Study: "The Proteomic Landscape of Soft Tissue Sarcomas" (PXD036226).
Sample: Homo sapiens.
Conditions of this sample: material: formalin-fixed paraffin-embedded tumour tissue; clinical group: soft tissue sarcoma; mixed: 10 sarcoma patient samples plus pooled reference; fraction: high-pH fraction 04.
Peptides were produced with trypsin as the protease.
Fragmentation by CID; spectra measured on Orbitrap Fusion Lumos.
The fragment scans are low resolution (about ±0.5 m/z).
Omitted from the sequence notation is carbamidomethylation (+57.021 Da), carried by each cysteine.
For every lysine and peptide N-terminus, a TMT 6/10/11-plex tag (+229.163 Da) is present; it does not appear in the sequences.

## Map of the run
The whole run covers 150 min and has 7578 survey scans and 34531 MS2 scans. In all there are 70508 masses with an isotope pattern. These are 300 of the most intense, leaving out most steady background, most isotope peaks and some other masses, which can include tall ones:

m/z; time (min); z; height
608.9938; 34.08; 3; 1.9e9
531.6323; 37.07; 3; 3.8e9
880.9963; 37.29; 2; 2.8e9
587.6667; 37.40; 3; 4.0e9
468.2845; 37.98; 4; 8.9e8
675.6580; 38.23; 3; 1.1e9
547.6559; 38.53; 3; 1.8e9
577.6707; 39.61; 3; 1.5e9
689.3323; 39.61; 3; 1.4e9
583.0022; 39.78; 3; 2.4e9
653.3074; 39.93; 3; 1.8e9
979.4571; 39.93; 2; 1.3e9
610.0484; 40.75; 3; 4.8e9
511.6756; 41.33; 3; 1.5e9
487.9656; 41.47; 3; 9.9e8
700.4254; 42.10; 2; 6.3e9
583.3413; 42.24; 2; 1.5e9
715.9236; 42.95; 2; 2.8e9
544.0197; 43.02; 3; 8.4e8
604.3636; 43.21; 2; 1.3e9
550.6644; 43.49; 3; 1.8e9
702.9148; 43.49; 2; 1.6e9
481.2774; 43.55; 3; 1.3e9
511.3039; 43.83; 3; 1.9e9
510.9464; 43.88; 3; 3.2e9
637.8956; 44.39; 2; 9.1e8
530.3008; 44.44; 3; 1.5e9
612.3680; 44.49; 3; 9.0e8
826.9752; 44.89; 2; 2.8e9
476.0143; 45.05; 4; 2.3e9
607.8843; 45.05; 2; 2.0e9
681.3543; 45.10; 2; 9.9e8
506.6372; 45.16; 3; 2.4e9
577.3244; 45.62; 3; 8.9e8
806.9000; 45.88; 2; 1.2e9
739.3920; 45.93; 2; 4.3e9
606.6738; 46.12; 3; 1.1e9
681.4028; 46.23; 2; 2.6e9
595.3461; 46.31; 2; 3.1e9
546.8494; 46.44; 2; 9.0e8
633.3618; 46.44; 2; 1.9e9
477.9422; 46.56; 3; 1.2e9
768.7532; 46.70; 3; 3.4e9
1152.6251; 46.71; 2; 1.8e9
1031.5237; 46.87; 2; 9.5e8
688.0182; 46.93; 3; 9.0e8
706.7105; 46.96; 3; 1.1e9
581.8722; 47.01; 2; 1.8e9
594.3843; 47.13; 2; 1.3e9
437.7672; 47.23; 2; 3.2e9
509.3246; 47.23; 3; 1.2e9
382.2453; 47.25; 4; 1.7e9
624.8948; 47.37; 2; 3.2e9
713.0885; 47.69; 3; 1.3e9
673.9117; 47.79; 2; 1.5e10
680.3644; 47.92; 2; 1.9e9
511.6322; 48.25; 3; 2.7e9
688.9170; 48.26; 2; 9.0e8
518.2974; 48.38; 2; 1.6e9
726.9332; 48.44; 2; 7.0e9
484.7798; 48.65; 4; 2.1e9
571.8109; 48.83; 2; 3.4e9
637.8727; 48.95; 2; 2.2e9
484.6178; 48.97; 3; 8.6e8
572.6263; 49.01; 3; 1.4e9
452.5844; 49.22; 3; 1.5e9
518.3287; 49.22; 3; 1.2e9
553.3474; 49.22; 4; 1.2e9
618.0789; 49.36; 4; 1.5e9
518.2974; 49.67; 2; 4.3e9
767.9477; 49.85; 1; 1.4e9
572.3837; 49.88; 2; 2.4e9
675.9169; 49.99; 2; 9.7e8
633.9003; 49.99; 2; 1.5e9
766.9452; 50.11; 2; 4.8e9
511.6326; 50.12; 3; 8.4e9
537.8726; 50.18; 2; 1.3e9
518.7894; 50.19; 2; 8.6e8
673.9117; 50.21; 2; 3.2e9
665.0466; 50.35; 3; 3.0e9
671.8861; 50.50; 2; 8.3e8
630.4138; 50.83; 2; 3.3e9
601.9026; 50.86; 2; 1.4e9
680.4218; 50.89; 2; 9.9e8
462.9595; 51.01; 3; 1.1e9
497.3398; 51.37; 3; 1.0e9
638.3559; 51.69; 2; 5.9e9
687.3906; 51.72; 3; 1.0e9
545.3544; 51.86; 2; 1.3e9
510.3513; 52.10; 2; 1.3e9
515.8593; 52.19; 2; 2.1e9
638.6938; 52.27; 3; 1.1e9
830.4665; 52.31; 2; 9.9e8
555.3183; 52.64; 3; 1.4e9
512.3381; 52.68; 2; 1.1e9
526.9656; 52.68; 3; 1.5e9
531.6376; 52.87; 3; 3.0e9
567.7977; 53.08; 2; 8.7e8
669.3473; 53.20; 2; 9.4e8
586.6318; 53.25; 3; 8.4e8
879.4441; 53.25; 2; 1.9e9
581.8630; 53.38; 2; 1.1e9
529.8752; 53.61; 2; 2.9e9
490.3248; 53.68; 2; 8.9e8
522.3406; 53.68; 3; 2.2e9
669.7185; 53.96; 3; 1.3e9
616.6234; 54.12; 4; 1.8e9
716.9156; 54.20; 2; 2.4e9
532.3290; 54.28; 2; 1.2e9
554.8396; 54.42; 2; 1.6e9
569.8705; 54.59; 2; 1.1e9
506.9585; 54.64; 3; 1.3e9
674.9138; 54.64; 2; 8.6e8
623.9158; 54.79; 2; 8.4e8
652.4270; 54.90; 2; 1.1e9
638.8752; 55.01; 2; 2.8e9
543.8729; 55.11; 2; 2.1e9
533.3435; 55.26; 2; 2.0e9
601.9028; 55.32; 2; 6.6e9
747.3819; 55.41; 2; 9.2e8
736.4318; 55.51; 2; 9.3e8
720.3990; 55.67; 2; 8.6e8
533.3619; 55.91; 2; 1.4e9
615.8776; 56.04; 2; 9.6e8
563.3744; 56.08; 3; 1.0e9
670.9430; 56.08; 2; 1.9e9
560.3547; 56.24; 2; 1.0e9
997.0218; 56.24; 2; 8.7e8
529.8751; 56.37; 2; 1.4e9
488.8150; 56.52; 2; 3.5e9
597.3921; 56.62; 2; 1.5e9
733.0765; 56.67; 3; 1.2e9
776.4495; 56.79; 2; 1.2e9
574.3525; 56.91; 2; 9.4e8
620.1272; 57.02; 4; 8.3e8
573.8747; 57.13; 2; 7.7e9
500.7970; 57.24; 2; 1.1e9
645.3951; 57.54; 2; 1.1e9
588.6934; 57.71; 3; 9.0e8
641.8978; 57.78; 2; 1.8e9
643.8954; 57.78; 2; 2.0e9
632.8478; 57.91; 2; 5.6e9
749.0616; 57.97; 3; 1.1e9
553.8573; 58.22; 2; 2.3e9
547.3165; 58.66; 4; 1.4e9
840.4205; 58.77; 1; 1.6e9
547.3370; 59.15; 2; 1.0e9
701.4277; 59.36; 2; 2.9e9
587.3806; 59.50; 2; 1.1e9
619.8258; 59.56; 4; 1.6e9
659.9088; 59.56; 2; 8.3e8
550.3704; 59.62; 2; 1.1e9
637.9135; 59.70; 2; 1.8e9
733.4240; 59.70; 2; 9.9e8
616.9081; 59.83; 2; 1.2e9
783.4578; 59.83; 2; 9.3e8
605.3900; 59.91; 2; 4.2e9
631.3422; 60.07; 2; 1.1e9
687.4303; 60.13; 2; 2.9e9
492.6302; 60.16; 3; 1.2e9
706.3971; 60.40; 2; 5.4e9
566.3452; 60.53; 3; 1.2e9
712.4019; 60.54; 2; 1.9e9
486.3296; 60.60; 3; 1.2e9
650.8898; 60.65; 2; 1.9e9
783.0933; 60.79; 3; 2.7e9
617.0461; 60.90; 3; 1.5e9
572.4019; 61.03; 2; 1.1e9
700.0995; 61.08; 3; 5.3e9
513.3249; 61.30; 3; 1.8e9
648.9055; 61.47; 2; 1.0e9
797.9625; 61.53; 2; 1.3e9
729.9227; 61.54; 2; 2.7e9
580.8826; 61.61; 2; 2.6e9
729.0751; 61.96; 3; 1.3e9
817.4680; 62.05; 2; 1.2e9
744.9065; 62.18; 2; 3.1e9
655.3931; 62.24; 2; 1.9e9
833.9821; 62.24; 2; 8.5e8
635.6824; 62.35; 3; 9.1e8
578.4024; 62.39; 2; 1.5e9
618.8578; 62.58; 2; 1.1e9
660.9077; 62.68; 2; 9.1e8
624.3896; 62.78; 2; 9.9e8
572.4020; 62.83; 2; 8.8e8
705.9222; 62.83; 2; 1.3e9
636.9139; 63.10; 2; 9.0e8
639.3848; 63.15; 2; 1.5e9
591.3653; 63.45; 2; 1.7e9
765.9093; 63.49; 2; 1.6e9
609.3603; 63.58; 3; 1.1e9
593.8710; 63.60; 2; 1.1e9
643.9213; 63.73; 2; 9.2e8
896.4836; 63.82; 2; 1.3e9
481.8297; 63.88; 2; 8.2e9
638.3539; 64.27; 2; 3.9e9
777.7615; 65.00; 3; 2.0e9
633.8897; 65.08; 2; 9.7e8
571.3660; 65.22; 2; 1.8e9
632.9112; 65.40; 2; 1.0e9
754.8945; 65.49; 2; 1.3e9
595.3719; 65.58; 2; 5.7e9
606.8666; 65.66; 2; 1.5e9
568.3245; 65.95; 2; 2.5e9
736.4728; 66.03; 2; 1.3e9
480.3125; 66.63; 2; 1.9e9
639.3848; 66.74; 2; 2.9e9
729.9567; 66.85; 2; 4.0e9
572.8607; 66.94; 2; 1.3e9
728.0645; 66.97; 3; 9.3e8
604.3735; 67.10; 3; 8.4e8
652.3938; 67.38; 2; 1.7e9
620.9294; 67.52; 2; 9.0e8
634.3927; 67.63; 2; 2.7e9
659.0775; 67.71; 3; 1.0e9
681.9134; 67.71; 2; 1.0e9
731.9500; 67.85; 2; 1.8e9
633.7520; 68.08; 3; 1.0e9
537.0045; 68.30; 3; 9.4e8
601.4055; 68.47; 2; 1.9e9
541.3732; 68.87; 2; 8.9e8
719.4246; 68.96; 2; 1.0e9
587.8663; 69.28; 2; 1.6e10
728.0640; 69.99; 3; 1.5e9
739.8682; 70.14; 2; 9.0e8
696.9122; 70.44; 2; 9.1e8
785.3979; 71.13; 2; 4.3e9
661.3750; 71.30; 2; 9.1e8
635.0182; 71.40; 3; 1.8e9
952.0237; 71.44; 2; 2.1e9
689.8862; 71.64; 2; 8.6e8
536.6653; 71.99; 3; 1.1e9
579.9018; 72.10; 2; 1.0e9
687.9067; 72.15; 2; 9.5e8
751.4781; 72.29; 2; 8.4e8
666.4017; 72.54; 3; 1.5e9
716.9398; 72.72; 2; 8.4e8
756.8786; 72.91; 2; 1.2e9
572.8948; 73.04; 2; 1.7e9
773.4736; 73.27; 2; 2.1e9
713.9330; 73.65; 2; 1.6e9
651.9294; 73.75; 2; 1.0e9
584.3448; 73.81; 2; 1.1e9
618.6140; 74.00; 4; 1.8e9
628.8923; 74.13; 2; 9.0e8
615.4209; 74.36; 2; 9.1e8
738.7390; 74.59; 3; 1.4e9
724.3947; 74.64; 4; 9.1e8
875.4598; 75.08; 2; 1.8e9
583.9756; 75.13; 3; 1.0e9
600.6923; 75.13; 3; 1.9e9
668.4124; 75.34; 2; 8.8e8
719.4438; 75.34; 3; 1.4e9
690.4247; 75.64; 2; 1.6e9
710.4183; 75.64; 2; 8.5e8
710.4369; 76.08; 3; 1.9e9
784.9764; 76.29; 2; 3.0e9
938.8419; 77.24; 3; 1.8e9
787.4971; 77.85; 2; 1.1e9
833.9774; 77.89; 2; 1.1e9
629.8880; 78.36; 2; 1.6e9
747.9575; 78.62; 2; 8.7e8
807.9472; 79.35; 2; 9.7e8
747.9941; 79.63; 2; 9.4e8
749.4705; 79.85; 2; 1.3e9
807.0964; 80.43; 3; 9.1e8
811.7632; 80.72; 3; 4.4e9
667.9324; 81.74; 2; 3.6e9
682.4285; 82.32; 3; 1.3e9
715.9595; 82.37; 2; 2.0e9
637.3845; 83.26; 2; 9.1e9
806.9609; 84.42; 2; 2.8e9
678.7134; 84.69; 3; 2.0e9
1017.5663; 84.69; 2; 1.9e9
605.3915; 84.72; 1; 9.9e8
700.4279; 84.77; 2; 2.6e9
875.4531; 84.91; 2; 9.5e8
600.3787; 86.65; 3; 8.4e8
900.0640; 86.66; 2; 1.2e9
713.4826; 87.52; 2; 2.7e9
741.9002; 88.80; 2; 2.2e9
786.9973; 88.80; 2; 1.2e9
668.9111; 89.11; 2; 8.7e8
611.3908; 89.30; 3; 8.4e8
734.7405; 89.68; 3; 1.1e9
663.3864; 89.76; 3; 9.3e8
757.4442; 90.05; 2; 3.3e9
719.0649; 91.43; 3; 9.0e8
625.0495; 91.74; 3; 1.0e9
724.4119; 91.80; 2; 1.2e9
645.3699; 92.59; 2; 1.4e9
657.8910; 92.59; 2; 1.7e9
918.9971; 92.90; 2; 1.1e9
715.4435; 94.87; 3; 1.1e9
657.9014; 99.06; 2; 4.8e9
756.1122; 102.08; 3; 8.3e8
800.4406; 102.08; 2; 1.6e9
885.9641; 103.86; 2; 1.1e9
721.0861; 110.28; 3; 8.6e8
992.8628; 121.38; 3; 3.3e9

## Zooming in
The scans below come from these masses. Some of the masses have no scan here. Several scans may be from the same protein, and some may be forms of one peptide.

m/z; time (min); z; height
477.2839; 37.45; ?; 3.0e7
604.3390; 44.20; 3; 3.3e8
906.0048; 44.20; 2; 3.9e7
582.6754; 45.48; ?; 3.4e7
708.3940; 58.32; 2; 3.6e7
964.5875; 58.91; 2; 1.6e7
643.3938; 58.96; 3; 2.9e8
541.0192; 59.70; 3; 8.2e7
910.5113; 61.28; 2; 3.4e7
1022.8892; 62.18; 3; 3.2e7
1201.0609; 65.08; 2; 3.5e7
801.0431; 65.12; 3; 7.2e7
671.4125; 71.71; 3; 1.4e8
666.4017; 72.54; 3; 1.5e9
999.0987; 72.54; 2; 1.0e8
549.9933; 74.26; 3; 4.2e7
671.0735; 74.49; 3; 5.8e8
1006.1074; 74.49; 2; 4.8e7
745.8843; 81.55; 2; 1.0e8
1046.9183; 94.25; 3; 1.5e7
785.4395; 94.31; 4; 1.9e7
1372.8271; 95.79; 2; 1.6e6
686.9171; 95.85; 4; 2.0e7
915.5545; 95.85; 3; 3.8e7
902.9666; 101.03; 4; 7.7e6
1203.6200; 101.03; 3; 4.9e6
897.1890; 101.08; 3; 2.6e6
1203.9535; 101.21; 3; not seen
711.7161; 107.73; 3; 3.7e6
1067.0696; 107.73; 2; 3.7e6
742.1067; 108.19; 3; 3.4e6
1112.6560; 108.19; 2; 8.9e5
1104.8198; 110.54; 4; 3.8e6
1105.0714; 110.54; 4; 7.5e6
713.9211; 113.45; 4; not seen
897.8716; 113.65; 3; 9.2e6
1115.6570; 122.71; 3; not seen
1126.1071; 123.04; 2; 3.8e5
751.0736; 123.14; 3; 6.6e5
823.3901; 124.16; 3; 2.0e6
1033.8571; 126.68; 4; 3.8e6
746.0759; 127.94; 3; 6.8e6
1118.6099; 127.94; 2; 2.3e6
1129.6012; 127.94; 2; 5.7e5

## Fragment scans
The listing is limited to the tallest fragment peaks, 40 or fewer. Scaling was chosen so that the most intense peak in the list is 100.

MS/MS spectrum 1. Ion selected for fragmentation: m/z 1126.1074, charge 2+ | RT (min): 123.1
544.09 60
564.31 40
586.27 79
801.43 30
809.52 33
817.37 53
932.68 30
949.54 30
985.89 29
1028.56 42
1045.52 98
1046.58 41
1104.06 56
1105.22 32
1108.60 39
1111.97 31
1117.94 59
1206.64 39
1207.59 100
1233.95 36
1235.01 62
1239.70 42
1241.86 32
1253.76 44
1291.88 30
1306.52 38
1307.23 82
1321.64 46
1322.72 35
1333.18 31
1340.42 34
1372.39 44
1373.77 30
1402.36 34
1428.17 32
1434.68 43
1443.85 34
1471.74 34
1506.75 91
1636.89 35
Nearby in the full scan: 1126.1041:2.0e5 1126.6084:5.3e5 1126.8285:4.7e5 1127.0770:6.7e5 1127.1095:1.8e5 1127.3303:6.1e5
Peak identities: 564.31 is y4 | 1206.64 is y10 | 1321.64 is y11 +D | 1434.68 is y12 +I | 1636.89 is y14 +MA | 817.37 is b6 | 1045.52 is b8 +ID | 1046.58 is b8 13C | 1322.72 is y11 13C
Sequence: ANEAMAIDTLLISDELFR
Probability: 90%

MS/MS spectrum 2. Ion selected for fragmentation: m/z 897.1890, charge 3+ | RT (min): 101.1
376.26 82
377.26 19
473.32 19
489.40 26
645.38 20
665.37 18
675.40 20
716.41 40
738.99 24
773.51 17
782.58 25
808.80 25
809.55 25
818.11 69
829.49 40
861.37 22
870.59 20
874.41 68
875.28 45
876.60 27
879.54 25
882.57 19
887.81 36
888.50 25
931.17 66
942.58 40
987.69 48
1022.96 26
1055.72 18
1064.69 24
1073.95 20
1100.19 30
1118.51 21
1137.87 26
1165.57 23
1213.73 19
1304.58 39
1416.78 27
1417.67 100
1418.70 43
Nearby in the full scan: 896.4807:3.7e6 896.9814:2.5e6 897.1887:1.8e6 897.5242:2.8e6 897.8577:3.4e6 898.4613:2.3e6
Peak identities: 473.32 is y4 | 645.38 is y6 +TA | 716.41 is y7 +A | 829.49 is y8 +L | 942.58 is y9 +I | 1055.72 is y10 +I | 1213.73 is y12 +SA | 665.37 is b7 2+ | 738.99 is b8 2+ +F | 782.58 is b9 2+ +S | 818.11 is b10 2+ +A | 874.41 is b11 2+ +I | 931.17 is b12 2+ +I | 987.69 is b13 2+ +L | 1022.96 is b14 2+ +A | 1073.95 is b15 2+ +T | 1137.87 is b17 2+ +AG | 1064.69 is b15-H2O 2+ | 1100.19 is b16-H2O 2+
Sequence: KLDEQQEFSAIILATAGLQR
Probability: 99%

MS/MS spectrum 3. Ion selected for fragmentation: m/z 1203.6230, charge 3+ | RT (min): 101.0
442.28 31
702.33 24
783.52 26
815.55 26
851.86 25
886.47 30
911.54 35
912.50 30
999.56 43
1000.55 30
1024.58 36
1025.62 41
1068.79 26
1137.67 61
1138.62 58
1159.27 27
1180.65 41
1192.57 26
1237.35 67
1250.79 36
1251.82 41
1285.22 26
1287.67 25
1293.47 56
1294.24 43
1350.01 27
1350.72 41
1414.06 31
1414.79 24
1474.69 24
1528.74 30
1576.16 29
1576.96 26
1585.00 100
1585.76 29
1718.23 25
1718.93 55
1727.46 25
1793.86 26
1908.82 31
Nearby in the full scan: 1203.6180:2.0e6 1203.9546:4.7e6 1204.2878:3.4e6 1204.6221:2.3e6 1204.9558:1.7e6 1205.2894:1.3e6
Peak identities: 442.28 is y4 | 783.52 is y7 +NNL | 911.54 is y8 +Q | 1024.58 is y9 +L | 1137.67 is y10 +L | 1250.79 is y11 +L | 851.86 is y15 2+ | 1068.79 is y19 2+ | 702.33 is b5 | 815.55 is b6 +L | 886.47 is b7 +A | 999.56 is b8 +I | 1287.67 is b10 +CQ | 1293.47 is b21 2+ | 1350.01 is b22 2+ +L | 1414.06 is b23 2+ +Q | 1718.23 is b29 2+ | 1000.55 is b8 13C
Sequence: ETGANLAICQWGFDDEANHLLLQNNLPAVR
Probability: 99%

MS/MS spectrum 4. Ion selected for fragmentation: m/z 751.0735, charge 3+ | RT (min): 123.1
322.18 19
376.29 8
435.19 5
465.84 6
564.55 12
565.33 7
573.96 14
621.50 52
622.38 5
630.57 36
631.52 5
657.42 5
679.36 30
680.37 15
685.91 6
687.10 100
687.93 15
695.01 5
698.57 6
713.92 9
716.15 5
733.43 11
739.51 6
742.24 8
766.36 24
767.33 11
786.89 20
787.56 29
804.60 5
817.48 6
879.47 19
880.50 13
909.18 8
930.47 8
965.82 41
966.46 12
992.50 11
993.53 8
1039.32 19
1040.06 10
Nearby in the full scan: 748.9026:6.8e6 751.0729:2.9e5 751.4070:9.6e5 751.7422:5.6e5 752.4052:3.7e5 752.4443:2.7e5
Peak identities: 322.18 is y2 +FR | 435.19 is y3 +L | 679.36 is y5 +DE | 766.36 is y6 +S | 879.47 is y7 +I | 992.50 is y8 +L | 817.48 is b6 | 930.47 is b7 +I | 465.84 is b7 2+ | 573.96 is b9 2+ +DT | 630.57 is b10 2+ +L | 687.10 is b11 2+ +L | 786.89 is b13 2+ +IS | 909.18 is b15 2+ +DE | 965.82 is b16 2+ +L | 1039.32 is b17 2+ +F | 621.50 is b10-H2O 2+ | 680.37 is y5 13C | 767.33 is y6 13C | 880.50 is y7 13C | 993.53 is y8 13C
Sequence: ANEAMAIDTLLISDELFR
Probability: 99%

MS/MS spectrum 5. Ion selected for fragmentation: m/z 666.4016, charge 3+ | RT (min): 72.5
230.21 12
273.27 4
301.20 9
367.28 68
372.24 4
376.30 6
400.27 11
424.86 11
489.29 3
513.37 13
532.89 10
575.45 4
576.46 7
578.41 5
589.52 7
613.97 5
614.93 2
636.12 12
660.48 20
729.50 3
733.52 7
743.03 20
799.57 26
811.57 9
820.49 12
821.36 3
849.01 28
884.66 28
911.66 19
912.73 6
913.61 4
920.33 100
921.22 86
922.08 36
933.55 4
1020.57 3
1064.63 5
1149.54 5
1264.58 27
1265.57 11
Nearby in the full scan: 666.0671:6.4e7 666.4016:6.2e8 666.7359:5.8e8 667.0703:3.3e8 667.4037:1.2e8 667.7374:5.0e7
Peak identities: 376.30 is y1 +K | 733.52 is y2 +K | 367.28 is y2 2+ | 424.86 is y3 2+ +D | 489.29 is y4 2+ +E | 1064.63 is y5 +S | 532.89 is y5 2+ | 589.52 is y6 2+ +L | 743.03 is y8 2+ +FC | 799.57 is y9 2+ +L | 849.01 is y10 2+ +V | 301.20 is b1 +A | 400.27 is b2 +V | 513.37 is b3 +L | 660.48 is b4 +F | 820.49 is b5 +C | 933.55 is b6 +L | 1020.57 is b7 +S | 1149.54 is b8 +E | 575.45 is b8 2+ | 1264.58 is b9 +D | 811.57 is b10 2+ +K | 273.27 is a1 | 372.24 is a2 | 821.36 is b5 13C | 1265.57 is b9 13C
Sequence: AVLFCLSEDKK
Probability: 99%

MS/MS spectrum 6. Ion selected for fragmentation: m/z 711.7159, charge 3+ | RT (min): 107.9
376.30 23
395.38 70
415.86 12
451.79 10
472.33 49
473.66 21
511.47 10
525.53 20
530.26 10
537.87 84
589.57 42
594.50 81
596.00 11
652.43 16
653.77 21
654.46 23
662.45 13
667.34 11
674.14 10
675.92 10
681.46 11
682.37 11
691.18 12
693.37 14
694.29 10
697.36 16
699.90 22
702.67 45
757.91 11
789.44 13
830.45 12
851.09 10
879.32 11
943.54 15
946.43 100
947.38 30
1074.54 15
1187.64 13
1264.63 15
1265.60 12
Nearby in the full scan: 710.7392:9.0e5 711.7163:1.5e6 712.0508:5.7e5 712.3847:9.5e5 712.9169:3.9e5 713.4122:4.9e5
Peak identities: 946.43 is y8 | 473.66 is y8 2+ | 530.26 is y9 2+ +L | 596.00 is y10 2+ +M | 652.43 is y11 2+ +I | 472.33 is b2 +EL | 830.45 is b5 +NMI | 415.86 is b5 2+ | 943.54 is b6 +I | 1074.54 is b7 +M | 537.87 is b7 2+ | 1187.64 is b8 +L | 594.50 is b8 2+ | 947.38 is y8 13C
Sequence: ELNMIIMLPDETTDLR
Probability: 90%

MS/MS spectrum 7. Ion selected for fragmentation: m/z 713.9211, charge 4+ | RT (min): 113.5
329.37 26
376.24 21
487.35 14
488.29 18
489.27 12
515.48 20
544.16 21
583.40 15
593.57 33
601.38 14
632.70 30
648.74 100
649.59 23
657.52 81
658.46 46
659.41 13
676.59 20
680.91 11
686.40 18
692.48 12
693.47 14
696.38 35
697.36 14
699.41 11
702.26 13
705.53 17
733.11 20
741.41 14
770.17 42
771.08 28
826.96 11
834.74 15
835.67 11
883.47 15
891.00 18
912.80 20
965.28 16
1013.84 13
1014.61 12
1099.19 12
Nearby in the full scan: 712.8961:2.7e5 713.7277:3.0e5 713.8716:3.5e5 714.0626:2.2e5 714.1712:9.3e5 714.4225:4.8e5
Peak identities: 376.24 is y1 +K | 657.52 is y4 +PAI | 329.37 is y4 2+ | 770.17 is y13 2+ | 834.74 is y14 2+ +E | 912.80 is y16 2+ +GV | 593.57 is b9 2+ | 965.28 is b16 2+ | 658.46 is y4 13C
Sequence: IVSWSQVGVEPSIM[Oxidation]GIGPIPAIK
Probability: 90%

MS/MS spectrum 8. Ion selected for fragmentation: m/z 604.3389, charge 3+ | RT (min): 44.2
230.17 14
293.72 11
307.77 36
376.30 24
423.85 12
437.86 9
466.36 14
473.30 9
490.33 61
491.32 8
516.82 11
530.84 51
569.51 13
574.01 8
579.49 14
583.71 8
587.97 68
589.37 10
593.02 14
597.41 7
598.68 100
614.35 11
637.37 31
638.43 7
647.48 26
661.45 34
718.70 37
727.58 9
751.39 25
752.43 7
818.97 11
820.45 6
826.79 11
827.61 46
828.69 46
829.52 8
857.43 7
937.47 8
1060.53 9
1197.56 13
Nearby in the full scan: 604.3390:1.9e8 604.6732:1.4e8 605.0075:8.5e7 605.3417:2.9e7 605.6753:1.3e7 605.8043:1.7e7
Peak identities: 376.30 is y1 +K | 490.33 is y2 +N | 637.37 is y3 +F | 751.39 is y4 +N | 937.47 is y6 +GE | 1197.56 is y8 +PY | 614.35 is b3 +RVE | 307.77 is b3 2+ | 437.86 is b5 2+ +PY | 466.36 is b6 2+ +G | 1060.53 is b7 +E | 530.84 is b7 2+ | 587.97 is b8 2+ +N | 661.45 is b9 2+ +F | 718.70 is b10 2+ +N | 473.30 is y2-NH3 | 597.41 is b3-NH3 | 857.43 is b5-NH3 | 598.68 is prec-H2O 3+ | 491.32 is y2 13C | 638.43 is y3 13C | 752.43 is y4 13C
Sequence: RVEPYGENFNK
Probability: 99%

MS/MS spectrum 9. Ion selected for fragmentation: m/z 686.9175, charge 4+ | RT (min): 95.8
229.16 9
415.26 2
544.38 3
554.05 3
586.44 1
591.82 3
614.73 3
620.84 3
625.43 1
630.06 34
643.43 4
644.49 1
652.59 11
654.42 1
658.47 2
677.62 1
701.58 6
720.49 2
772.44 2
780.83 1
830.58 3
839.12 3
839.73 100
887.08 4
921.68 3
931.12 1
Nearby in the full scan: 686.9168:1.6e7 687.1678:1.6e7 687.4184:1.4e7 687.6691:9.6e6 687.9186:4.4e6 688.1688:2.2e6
Peak identities: 229.16 is y2 +PL | 643.43 is y4 +GK | 830.58 is b12 2+ | 887.08 is b13 2+ +I | 839.73 is b18 3+ | 921.68 is b14-H2O 2+ | 644.49 is y4 13C
Sequence: CTLAE[Methyl]KLGGSAVISLEGKPL
Probability: 35%

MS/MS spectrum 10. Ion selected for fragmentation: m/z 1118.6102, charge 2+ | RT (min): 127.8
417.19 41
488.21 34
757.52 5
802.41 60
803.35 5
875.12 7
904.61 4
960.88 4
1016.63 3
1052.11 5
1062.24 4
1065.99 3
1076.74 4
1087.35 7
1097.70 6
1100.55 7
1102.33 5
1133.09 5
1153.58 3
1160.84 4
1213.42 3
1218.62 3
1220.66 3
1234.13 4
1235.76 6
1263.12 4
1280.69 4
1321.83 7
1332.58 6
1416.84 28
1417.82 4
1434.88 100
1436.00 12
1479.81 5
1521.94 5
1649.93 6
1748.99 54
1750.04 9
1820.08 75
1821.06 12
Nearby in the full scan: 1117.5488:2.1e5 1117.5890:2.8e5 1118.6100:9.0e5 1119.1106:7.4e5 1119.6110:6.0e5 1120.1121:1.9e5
Peak identities: 417.19 is y4 | 488.21 is y5 +A | 802.41 is y8 +SQV | 1016.63 is y10 +TI | 1218.62 is y12 +TT | 1332.58 is y13 +N | 1479.81 is y14 +F | 757.52 is b5 | 904.61 is b6 +F | 1220.66 is b9 +NTT | 1321.83 is b10 +T | 1434.88 is b11 +I | 1521.94 is b12 +S | 1649.93 is b13 +Q | 1748.99 is b14 +V | 1820.08 is b15 +A | 1100.55 is y11-NH3 | 1416.84 is b11-H2O | 803.35 is y8 13C | 1436.00 is b11 13C | 1750.04 is b14 13C | 1821.06 is b15 13C
Sequence: LLSTLFNTTTISQVAPGED
Probability: 99%

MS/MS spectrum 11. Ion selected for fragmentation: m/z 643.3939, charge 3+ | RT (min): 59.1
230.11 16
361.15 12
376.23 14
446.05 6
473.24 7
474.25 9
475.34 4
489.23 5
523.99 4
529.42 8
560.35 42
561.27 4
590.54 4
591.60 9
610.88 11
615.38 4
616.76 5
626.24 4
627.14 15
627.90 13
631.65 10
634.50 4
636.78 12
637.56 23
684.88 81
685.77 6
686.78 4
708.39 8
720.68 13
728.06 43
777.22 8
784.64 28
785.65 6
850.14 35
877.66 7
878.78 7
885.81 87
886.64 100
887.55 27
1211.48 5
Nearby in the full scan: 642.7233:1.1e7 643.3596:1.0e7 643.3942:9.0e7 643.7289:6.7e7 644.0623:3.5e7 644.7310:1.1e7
Peak identities: no assignments
Sequence: unknown

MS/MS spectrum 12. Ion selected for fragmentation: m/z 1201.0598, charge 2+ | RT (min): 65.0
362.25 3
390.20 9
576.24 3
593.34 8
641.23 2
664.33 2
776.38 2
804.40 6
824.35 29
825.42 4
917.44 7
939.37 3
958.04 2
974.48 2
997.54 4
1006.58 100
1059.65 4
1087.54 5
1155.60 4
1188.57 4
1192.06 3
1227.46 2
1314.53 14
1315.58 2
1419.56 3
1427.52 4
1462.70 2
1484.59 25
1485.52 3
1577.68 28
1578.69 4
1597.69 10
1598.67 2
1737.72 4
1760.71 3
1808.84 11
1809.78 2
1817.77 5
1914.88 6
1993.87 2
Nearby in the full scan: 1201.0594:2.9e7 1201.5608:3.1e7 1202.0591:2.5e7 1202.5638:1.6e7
Peak identities: 593.34 is y5 | 664.33 is y6 +A | 824.35 is y7 +C | 939.37 is y8 +D | 1227.46 is y10 +CQ | 1314.53 is y11 +S | 1427.52 is y12 +L | 1484.59 is y13 +G | 1597.69 is y14 +I | 1760.71 is y15 +Y | 1817.77 is y16 +G | 1914.88 is y17 +P | 1006.58 is y18 2+ +P | 390.20 is b1 +C | 641.23 is b4 +PPG | 804.40 is b5 +Y | 917.44 is b6 +I | 974.48 is b7 +G | 1087.54 is b8 +L | 1462.70 is b11 +SCQ | 1577.68 is b12 +D | 1737.72 is b13 +C | 1808.84 is b14 +A | 576.24 is y5-NH3 | 1993.87 is y18-H2O | 997.54 is y18-H2O 2+ | 362.25 is a1 | 776.38 is a5 | 1059.65 is a8 | 1192.06 is prec-H2O 2+ | 825.42 is y7 13C | 1315.58 is y11 13C | 1485.52 is y13 13C | 1578.69 is b12 13C | 1598.67 is y14 13C | 1809.78 is b14 13C
Sequence: CPPGYIGLSCQDCAPGYTR
Probability: 99%

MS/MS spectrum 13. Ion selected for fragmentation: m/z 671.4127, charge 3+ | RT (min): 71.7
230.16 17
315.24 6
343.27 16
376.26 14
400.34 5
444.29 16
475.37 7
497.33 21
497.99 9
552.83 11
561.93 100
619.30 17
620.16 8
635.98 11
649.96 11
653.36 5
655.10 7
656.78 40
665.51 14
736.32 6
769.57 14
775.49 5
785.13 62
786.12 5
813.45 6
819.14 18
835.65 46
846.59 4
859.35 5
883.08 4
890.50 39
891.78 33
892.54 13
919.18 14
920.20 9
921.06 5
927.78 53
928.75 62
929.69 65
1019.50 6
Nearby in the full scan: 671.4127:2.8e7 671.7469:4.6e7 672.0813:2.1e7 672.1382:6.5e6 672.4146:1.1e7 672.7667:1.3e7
Peak identities: no assignments
Sequence: no peptide assigned

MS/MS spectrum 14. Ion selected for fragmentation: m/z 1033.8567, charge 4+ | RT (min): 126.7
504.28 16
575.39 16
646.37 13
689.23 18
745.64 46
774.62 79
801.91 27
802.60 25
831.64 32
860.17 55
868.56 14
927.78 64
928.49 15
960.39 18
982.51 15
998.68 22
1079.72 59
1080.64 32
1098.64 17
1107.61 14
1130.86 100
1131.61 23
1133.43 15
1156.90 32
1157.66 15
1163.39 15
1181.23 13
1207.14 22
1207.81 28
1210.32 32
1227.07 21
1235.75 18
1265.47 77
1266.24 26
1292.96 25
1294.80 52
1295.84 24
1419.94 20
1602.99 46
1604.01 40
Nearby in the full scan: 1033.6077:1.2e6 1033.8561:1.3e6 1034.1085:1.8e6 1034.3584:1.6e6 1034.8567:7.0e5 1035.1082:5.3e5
Peak identities: no assignments
Sequence: unknown

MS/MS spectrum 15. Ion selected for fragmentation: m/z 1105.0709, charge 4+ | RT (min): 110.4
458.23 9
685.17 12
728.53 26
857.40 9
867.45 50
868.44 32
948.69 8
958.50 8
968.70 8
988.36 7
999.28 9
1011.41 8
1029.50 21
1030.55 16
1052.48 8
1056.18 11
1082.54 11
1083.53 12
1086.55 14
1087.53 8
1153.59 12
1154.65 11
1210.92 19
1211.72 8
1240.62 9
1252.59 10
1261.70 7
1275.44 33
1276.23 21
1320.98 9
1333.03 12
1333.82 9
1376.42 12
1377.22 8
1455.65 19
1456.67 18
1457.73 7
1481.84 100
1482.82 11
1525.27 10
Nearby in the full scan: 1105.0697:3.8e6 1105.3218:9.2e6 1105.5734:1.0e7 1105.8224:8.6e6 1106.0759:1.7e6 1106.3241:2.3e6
Peak identities: 458.23 is y4 | 867.45 is y8 | 1082.54 is y10 +SQ | 1153.59 is y11 +A | 1252.59 is y12 +V | 948.69 is y18 2+ | 999.28 is y19 2+ +T | 1275.44 is y24 2+ | 1333.03 is y25 2+ +D | 1376.42 is y26 2+ +S | 857.40 is b5 | 958.50 is b6 +T | 1029.50 is b7 +A | 1086.55 is b8 +G | 1455.65 is b12 | 728.53 is b12 2+ | 1210.92 is b21 2+ | 1011.41 is b7-H2O | 868.44 is y8 13C | 1030.55 is b7 13C | 1087.53 is b8 13C | 1456.67 is b12 13C
Sequence: YTLSYTAGPQGSPLSDPDVQITGNN[Deamidated]IMLVASQPALQGPER picked at isotope +1
Probability: 35%
Alternative assignments: YTLSYTAGPQGSPLSDPDVQ[Deamidated]ITGNNIMLVASQPALQGPER picked at isotope +1 (20%); YTLSYTAGPQGSPLSDPDVQ[Deamidated]ITGNN[Deamidated]IMLVASQPALQGPER (5%); YTLSYTAGPQGSPLSDPDVQ[Deamidated]ITGN[Deamidated]NIMLVASQPALQGPER (5%)

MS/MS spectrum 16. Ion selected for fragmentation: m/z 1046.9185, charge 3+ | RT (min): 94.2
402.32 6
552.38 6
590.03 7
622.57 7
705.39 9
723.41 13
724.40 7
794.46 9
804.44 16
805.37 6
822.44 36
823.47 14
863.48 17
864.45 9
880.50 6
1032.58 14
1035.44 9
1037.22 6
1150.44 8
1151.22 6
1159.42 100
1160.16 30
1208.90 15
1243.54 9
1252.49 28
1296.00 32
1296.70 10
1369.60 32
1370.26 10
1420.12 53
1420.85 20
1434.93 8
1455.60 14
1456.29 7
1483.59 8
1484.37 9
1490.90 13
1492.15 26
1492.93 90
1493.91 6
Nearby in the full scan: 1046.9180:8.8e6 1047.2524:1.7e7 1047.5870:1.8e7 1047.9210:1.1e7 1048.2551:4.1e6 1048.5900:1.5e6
Peak identities: 880.50 is y8 | 590.03 is y11 2+ +VAQ | 1420.85 is y13 +LE | 1159.42 is y23 2+ | 1208.90 is y24 2+ +V | 1252.49 is y25 2+ +S | 1296.00 is y26 2+ +S | 1369.60 is y27 2+ +F | 1420.12 is y28 2+ +T | 402.32 is b2 +AT | 723.41 is b5 +FSS | 822.44 is b6 +V | 1032.58 is b8 +PL | 552.38 is b9 2+ +A | 863.48 is y8-NH3 | 705.39 is b5-H2O | 794.46 is a6 | 724.40 is b5 13C | 823.47 is b6 13C | 864.45 is y8-NH3 13C
Sequence: ATFSSVPLAASISAVSLEVAQPGPSNRPR
Probability: 90%

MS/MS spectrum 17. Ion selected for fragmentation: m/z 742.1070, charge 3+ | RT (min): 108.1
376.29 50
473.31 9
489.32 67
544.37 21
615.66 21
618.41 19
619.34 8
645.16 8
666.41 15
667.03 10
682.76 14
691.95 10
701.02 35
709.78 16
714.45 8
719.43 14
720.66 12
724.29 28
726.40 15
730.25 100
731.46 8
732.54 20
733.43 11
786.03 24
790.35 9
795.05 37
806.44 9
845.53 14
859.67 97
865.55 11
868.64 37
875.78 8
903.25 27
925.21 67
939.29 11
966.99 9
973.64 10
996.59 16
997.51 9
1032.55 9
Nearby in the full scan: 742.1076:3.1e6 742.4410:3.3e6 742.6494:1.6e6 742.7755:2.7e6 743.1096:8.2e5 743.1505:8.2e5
Peak identities: 376.29 is y1 +K | 489.32 is y2 +L | 618.41 is y3 +E | 719.43 is y4 +T | 806.44 is y5 +S | 732.54 is b4 | 845.53 is b5 +L | 973.64 is b6 +Q | 666.41 is b9 2+ +QET | 709.78 is b10 2+ +S | 868.64 is b13 2+ +STE | 925.21 is b14 2+ +L | 714.45 is b4-H2O | 701.02 is b10-H2O 2+ | 795.05 is b12-H2O 2+ | 859.67 is b13-H2O 2+ | 733.43 is b4 13C
Sequence: LLYLLQQETSSTELK
Probability: 99%

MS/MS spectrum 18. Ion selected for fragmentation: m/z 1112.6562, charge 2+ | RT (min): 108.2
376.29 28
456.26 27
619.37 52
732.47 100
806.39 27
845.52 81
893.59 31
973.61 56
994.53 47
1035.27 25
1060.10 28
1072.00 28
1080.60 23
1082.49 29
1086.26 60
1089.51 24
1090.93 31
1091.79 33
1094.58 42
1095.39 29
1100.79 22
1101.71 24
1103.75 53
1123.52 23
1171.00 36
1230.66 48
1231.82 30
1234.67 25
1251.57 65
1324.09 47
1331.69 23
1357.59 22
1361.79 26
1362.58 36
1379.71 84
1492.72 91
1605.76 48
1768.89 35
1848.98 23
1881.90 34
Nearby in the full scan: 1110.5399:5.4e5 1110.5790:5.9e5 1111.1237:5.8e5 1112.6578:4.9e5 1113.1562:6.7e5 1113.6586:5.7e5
The same neutral mass as scan 17, at another charge and at about the same time. Shared peaks include scan 17's b4, b5, b6, y1 and y5.
Peak identities: 376.29 is y1 +K | 806.39 is y5 | 893.59 is y6 +S | 994.53 is y7 +T | 1123.52 is y8 +E | 1251.57 is y9 +Q | 1379.71 is y10 +Q | 1492.72 is y11 +L | 1605.76 is y12 +L | 1768.89 is y13 +Y | 1881.90 is y14 +L | 456.26 is b2 +LL | 619.37 is b3 +Y | 732.47 is b4 +L | 845.52 is b5 +L | 973.61 is b6 +Q | 1101.71 is b7 +Q | 1230.66 is b8 +E | 1331.69 is b9 +T | 1848.98 is b14 | 1234.67 is y9-NH3 | 1103.75 is prec-H2O 2+ | 1231.82 is b8 13C
Sequence: LLYLLQQETSSTELK
Probability: 99%

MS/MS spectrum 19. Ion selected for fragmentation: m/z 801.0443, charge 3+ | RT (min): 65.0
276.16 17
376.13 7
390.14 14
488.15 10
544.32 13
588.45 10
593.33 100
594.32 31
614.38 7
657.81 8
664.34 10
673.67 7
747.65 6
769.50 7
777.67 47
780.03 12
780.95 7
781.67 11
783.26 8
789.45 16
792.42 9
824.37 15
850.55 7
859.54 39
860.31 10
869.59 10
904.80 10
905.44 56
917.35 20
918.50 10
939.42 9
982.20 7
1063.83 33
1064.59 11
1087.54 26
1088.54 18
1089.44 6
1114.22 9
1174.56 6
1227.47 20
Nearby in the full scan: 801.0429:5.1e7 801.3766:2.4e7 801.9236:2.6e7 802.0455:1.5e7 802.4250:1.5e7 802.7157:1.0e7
Same neutral mass as scan 12, in a different charge state and at about the same time. Shared peaks include that scan's b1, b6, b8, y5, y6, y7, y8 and y10.
Peak identities: 276.16 is y2 +TR | 593.33 is y5 +PGY | 664.34 is y6 +A | 824.37 is y7 +C | 939.42 is y8 +D | 1227.47 is y10 +CQ | 614.38 is y10 2+ | 657.81 is y11 2+ +S | 390.14 is b1 +C | 917.35 is b6 | 1087.54 is b8 +GL | 544.32 is b8 2+ | 1174.56 is b9 +S | 789.45 is b12 2+ +CQD | 869.59 is b13 2+ +C | 904.80 is b14 2+ +A | 982.20 is b16 2+ +PG | 1063.83 is b17 2+ +Y | 1114.22 is b18 2+ +T | 594.32 is y5 13C | 918.50 is b6 13C | 1088.54 is b8 13C
Sequence: CPPGYIGLSCQDCAPGYTR
Probability: 99%

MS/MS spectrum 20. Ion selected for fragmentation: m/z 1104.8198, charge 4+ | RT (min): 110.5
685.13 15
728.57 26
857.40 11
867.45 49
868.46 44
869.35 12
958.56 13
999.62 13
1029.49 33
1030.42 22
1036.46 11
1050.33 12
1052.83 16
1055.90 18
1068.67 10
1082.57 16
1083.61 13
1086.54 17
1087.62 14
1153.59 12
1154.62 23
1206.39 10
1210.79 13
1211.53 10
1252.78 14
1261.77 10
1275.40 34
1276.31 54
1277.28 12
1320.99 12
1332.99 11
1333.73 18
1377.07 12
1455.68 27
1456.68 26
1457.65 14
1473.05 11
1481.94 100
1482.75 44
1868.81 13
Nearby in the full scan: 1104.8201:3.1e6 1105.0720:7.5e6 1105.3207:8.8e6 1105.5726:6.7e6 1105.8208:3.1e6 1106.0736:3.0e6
Peak identities: 867.45 is y8 | 1082.57 is y10 +SQ | 1153.59 is y11 +A | 857.40 is b5 | 958.56 is b6 +T | 1029.49 is b7 +A | 1086.54 is b8 +G | 1868.81 is b16 | 1154.62 is b20 2+ | 1211.53 is b21 2+ +I | 1261.77 is b22 2+ +T | 1252.78 is y12 or b22-H2O 2+ | 1030.42 is b7 13C | 1083.61 is y10 13C | 1087.62 is b8 13C
Sequence: YTLSYTAGPQ[Deamidated]GSPLSDPDVQITGNNIMLVASQPALQGPER
Probability: 20%
Alternative assignments: YTLSYTAGPQGSPLSDPDVQ[Deamidated]ITGNNIMLVASQPALQGPER (20%); YTLSYTAGPQGSPLSDPDVQITGNN[Deamidated]IMLVASQPALQGPER (15%); YTLSYTAGPQGSPLSDPDVQITGN[Deamidated]NIMLVASQPALQGPER (15%)
Same sequence; the site is what is uncertain.

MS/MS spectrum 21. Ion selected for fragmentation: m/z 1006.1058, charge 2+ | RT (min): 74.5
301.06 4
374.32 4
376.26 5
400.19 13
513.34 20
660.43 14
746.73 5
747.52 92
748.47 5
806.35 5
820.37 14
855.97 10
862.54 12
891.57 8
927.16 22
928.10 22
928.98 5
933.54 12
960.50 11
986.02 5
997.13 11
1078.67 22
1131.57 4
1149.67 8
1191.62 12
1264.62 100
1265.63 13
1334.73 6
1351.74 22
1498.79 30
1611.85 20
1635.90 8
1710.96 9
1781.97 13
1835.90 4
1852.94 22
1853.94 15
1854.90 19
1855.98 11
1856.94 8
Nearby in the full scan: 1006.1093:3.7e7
Peak identities: no assignments
Sequence: unassigned

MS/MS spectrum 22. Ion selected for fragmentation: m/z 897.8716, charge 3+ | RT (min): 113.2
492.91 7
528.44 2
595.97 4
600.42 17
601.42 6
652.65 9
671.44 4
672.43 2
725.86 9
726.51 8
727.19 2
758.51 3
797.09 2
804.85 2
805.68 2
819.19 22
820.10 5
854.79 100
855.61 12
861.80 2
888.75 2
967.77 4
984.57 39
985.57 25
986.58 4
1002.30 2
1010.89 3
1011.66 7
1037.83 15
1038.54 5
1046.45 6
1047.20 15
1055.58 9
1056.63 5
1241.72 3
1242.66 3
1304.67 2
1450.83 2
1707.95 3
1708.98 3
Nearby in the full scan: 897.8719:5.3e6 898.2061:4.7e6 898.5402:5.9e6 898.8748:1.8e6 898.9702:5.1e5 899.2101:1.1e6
Peak identities: no assignments
Sequence: no confident match

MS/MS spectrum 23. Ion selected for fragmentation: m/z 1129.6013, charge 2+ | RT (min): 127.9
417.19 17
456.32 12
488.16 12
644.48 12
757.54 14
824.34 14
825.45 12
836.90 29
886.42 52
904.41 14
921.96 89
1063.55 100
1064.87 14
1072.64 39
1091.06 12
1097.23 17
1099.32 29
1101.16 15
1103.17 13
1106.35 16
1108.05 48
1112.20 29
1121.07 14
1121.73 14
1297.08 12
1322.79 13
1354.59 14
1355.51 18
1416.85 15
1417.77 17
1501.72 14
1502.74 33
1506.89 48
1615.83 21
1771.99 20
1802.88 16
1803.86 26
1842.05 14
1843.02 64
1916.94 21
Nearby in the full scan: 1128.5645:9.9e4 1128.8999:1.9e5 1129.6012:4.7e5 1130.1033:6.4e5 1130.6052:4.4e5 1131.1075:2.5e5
Peak identities: no assignments
Sequence: no peptide assigned

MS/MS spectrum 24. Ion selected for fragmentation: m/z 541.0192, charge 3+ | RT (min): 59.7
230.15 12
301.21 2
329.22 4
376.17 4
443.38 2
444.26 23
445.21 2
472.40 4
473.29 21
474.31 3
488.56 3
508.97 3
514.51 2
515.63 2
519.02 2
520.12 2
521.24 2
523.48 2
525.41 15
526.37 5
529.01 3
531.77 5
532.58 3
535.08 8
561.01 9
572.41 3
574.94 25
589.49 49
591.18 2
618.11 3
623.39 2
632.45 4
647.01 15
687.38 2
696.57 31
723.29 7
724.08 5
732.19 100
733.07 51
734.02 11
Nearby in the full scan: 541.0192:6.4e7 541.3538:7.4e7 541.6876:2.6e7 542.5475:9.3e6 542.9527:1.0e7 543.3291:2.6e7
Peak identities: 376.17 is y1 +K | 473.29 is y2 or b3 | 525.41 is y7 2+ or b8 2+ | 574.94 is y8 2+ or b9 2+ | 535.08 is prec-H2O 3+
Sequence: SGVVLHRAVPK
Probability: 65%
Alternative assignments: VEKAYVPK (15%)
The evidence is split between these peptides.

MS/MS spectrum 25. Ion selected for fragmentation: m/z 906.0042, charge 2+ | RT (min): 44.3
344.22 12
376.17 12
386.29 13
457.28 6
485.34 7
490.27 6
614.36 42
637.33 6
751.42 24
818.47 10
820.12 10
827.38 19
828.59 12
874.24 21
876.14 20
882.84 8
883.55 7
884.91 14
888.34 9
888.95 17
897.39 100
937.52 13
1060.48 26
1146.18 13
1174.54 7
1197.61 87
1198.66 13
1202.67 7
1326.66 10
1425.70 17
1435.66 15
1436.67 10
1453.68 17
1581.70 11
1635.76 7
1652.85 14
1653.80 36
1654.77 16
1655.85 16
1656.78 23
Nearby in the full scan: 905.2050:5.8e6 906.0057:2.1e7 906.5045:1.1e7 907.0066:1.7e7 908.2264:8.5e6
The same neutral mass as scan 8, at another charge and at about the same time. Shared peaks include scan 8's b3, b7, y1, y2, y3, y4, y6 and y8.
Peak identities: 376.17 is y1 +K | 490.27 is y2 +N | 637.33 is y3 +F | 751.42 is y4 +N | 937.52 is y6 +GE | 1197.61 is y8 +PY | 1326.66 is y9 +E | 1425.70 is y10 +V | 386.29 is b1 +R | 485.34 is b2 +V | 614.36 is b3 +E | 1060.48 is b7 | 1174.54 is b8 +N | 1435.66 is b10 +FN | 457.28 is a2 | 897.39 is prec-H2O 2+ | 1198.66 is y8 13C | 1436.67 is b10 13C
Sequence: RVEPYGENFNK
Probability: 99%

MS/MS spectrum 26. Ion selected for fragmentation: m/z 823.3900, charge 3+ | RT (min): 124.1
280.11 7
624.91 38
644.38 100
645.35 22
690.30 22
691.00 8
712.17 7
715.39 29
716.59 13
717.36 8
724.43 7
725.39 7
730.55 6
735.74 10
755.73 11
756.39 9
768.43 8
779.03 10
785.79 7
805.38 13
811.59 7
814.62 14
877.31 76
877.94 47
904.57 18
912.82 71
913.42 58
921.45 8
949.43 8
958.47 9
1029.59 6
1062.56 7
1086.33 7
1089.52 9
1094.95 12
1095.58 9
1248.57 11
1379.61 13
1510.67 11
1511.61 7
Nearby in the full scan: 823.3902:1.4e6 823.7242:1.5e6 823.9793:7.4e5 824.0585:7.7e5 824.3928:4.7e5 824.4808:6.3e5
Peak identities: 280.11 is y2 +NF | 644.38 is y6 | 715.39 is y7 +A | 958.47 is y9 +NE | 1089.52 is y10 +M | 949.43 is b6 | 1062.56 is b7 +L | 1248.57 is b9 +DA | 624.91 is b9 2+ | 1379.61 is b10 +M | 690.30 is b10 2+ | 1510.67 is b11 +M | 755.73 is b11 2+ | 877.31 is b13 2+ +NE | 912.82 is b14 2+ +A | 1094.95 is b18 2+ | 768.43 is b5-H2O | 1029.59 is b17-H2O 2+ | 921.45 is a6 | 645.35 is y6 13C | 716.59 is y7 13C | 1511.61 is b11 13C
Sequence: NPTDEYLDAMMNEAPGPINF
Probability: 90%

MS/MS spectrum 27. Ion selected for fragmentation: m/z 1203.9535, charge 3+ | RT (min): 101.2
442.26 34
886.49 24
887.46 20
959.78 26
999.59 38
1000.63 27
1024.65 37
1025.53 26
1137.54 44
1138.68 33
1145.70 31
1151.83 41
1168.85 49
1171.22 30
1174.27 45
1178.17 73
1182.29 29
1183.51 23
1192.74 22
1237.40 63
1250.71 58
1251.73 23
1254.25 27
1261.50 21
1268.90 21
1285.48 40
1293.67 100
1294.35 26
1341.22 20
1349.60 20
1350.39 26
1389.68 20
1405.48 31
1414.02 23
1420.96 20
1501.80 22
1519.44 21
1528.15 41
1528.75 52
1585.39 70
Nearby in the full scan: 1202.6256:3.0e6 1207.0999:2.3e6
Peak identities: 442.26 is y4 | 1024.65 is y9 | 1137.54 is y10 +L | 1250.71 is y11 +L | 1501.80 is y13 +NH | 886.49 is b7 | 999.59 is b8 +I | 1349.60 is b22 2+ | 1414.02 is b23 2+ +Q | 1528.15 is b25 2+ +NN | 1171.22 is b19-H2O 2+ | 1000.63 is b8 13C | 1025.53 is y9 13C | 1138.68 is y10 13C | 1251.73 is y11 13C
Sequence: ETGANLAICQWGFDDEANHLLLQNNLPAVR picked at isotope +1
Probability: 60%
Alternative assignments: ETGAN[Deamidated]LAICQWGFDDEANHLLLQNNLPAVR (10%); ETGANLAICQ[Deamidated]WGFDDEANHLLLQNNLPAVR (5%); ETGANLAICQWGFDDEAN[Deamidated]HLLLQNNLPAVR (5%)

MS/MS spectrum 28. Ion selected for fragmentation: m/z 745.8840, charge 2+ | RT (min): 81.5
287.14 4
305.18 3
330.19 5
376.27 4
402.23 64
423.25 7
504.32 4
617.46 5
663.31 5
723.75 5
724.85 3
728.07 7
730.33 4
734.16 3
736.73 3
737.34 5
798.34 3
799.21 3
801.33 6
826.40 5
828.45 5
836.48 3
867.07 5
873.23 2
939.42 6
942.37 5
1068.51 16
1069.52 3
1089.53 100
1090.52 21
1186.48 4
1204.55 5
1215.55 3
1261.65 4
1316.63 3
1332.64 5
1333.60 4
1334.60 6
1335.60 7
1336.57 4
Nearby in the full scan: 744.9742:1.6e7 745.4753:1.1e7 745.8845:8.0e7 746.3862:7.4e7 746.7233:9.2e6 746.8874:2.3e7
Peak identities: 423.25 is y3 +FTR | 828.45 is y6 +YIE | 942.37 is y7 +N | 1089.53 is y8 +F | 1204.55 is y9 +N[Deamidated] | 287.14 is b1 +G | 402.23 is b2 +N[Deamidated] | 663.31 is b4 +FN | 826.40 is b5 +Y | 939.42 is b6 +I | 1068.51 is b7 +E | 1215.55 is b8 +F | 1316.63 is b9 +T | 1186.48 is y9-H2O | 798.34 is a5 | 1069.52 is b7 13C | 1090.52 is y8 13C
Sequence: GN[Deamidated]FNYIEFTR
Probability: 95%

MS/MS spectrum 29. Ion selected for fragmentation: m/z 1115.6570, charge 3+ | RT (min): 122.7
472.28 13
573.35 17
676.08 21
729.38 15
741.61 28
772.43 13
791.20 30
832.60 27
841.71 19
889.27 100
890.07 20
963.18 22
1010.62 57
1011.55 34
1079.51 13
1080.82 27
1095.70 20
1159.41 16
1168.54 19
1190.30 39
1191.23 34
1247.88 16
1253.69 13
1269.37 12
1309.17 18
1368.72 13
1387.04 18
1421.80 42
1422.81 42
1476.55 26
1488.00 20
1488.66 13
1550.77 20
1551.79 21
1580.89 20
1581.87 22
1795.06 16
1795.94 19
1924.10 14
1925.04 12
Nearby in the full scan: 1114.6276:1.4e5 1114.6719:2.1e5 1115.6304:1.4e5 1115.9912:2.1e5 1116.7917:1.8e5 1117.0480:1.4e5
Peak identities: 472.28 is y4 | 573.35 is y5 +T | 729.38 is y7 +GV | 1010.62 is y10 +PAL | 1253.69 is y13 +GSV | 1421.80 is y15 +PA | 1550.77 is y16 +E | 832.60 is y17 2+ +I | 772.43 is b6 | 1368.72 is b12 | 741.61 is b13 2+ +L | 1580.89 is b14 +V | 791.20 is b14 2+ | 1795.06 is b16 +TI | 1924.10 is b17 +E | 1168.54 is b22 2+ | 1309.17 is b25 2+ +PAL | 1387.04 is b27 2+ +GV | 889.27 is b16-H2O 2+ | 1159.41 is b22-H2O 2+ | 1011.55 is y10 13C | 1422.81 is y15 13C | 1551.79 is y16 13C | 1581.87 is b14 13C | 1795.94 is b16 13C | 1925.04 is b17 13C
Sequence: VLGSSVPLEASVLVTIEPAGSVPALGVTPTVR
Probability: 90%

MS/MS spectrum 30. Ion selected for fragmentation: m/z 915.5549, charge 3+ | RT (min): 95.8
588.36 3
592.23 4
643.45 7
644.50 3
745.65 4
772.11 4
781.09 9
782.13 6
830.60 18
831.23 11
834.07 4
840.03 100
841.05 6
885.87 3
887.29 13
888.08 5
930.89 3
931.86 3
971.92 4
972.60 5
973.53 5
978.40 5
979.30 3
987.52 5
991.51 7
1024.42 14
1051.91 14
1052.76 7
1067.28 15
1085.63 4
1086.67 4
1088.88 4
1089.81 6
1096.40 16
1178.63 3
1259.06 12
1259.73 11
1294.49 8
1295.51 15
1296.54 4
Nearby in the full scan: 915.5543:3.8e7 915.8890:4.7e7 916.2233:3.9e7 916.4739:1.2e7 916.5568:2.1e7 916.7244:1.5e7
Peak identities: 643.45 is y4 | 972.60 is y7 +SLE | 1085.63 is y8 +I | 588.36 is b6 2+ | 745.65 is b10 2+ | 781.09 is b11 2+ +A | 830.60 is b12 2+ +V | 887.29 is b13 2+ +I | 1051.91 is b16 2+ +SLE | 1259.06 is b18 2+ +GK | 644.50 is y4 13C
Sequence: CTLAE[Methyl]KLGGSAVISLEGKPL
Probability: 85%

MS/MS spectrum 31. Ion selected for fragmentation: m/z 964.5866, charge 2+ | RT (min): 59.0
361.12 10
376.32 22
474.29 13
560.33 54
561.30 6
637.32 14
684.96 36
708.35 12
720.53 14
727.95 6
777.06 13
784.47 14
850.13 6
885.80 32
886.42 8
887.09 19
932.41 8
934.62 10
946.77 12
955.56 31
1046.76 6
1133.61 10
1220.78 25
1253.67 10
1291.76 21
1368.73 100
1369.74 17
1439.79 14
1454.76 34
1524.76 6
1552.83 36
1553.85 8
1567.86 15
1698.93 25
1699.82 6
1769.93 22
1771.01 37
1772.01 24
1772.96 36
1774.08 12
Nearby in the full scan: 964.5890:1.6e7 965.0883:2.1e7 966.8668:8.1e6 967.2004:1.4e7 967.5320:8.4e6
Peak identities: no assignments
Sequence: not identified

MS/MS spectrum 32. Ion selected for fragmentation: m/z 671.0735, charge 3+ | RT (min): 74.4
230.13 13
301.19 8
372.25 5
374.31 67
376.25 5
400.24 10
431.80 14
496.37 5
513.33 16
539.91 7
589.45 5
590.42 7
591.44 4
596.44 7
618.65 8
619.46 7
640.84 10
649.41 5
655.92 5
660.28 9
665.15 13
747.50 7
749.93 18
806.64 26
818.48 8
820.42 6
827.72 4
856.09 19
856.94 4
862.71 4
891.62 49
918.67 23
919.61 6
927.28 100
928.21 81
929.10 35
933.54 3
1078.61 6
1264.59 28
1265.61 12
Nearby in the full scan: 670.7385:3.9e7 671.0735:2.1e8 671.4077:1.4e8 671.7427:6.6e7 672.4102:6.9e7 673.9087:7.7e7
Peak identities: no assignments
Sequence: unidentified

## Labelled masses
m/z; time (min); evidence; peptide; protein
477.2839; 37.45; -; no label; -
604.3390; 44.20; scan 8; RVEPYGENFNK; APOA4
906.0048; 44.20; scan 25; RVEPYGENFNK; APOA4
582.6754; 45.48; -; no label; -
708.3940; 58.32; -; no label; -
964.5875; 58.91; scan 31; no label; -
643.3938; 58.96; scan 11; no label; -
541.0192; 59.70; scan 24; SGVVLHRAVPK (uncertain); FES, if the peptide is right
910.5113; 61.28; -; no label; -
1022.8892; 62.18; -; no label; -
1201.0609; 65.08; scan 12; CPPGYIGLSCQDCAPGYTR; HSPG2
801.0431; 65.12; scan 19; CPPGYIGLSCQDCAPGYTR; HSPG2
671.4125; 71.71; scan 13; no label; -
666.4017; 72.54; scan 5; AVLFCLSEDKK; CFL1
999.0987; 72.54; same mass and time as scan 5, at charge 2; AVLFCLSEDKK; CFL1
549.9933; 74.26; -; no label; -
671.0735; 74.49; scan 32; no label; -
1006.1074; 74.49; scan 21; no label; -
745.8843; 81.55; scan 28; GN[Deamidated]FNYIEFTR; MYL12A (or a close relative)
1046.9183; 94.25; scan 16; ATFSSVPLAASISAVSLEVAQPGPSNRPR; HSPG2
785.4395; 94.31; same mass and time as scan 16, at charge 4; ATFSSVPLAASISAVSLEVAQPGPSNRPR; HSPG2
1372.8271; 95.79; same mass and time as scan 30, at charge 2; CTLAE[Methyl]KLGGSAVISLEGKPL; CFL1
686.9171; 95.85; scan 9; CTLAE[Methyl]KLGGSAVISLEGKPL (only a guess); CFL1, if the peptide is right
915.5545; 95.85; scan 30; CTLAE[Methyl]KLGGSAVISLEGKPL; CFL1
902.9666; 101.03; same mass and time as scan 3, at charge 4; ETGANLAICQWGFDDEANHLLLQNNLPAVR; CCT5
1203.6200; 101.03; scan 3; ETGANLAICQWGFDDEANHLLLQNNLPAVR; CCT5
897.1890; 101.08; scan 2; KLDEQQEFSAIILATAGLQR; HMBS
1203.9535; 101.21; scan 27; ETGANLAICQWGFDDEANHLLLQNNLPAVR picked at isotope +1 (modification uncertain); CCT5
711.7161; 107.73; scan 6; ELNMIIMLPDETTDLR; SERPINB6
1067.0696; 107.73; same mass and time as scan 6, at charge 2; ELNMIIMLPDETTDLR; SERPINB6
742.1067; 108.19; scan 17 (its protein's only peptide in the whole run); LLYLLQQETSSTELK; ARMC8 (rests on one peptide)
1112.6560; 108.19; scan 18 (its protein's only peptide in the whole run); LLYLLQQETSSTELK; ARMC8 (rests on one peptide)
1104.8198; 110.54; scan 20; YTLSYTAGPQ[Deamidated]GSPLSDPDVQITGNNIMLVASQPALQGPER (only a guess); HSPG2, if the peptide is right
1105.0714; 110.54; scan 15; YTLSYTAGPQGSPLSDPDVQITGNN[Deamidated]IMLVASQPALQGPER picked at isotope +1 (only a guess); HSPG2, if the peptide is right
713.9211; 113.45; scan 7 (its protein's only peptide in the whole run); IVSWSQVGVEPSIM[Oxidation]GIGPIPAIK; ACAT2 (rests on one peptide)
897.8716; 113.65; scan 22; no label; -
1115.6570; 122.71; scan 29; VLGSSVPLEASVLVTIEPAGSVPALGVTPTVR; HSPG2
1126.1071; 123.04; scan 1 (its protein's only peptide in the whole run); ANEAMAIDTLLISDELFR; PELO (rests on one peptide)
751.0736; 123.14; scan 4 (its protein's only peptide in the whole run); ANEAMAIDTLLISDELFR; PELO (rests on one peptide)
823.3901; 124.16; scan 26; NPTDEYLDAMMNEAPGPINF; MYL12A
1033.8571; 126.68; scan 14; no label; -
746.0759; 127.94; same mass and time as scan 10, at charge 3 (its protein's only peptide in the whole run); LLSTLFNTTTISQVAPGED; H2AB1 (or a close relative) (rests on one peptide)
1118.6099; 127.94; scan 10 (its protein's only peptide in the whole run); LLSTLFNTTTISQVAPGED; H2AB1 (or a close relative) (rests on one peptide)
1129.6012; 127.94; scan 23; no label; -

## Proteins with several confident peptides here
- Scans 5 and 30: 2 peptides of Cofilin-1 (CFL1, P23528). These scans cover residues 35-45 and 147-166 of its 166 residues. Scan 9 may belong here too.
- Scans 12, 16, 19 and 29: 3 peptides of Basement membrane-specific heparan sulfate proteoglycan core protein (HSPG2, P98160). These scans cover residues 1495-1523, 1532-1550 and 2409-2440 of its 4391 residues. Scans 15 and 20 may belong here too.
- Scans 26 and 28: 2 peptides of Myosin regulatory light chain 12A (MYL12A, P19105). These scans cover residues 63-82 and 151-160 of its 171 residues. 1 of the peptides could also come from a close relative.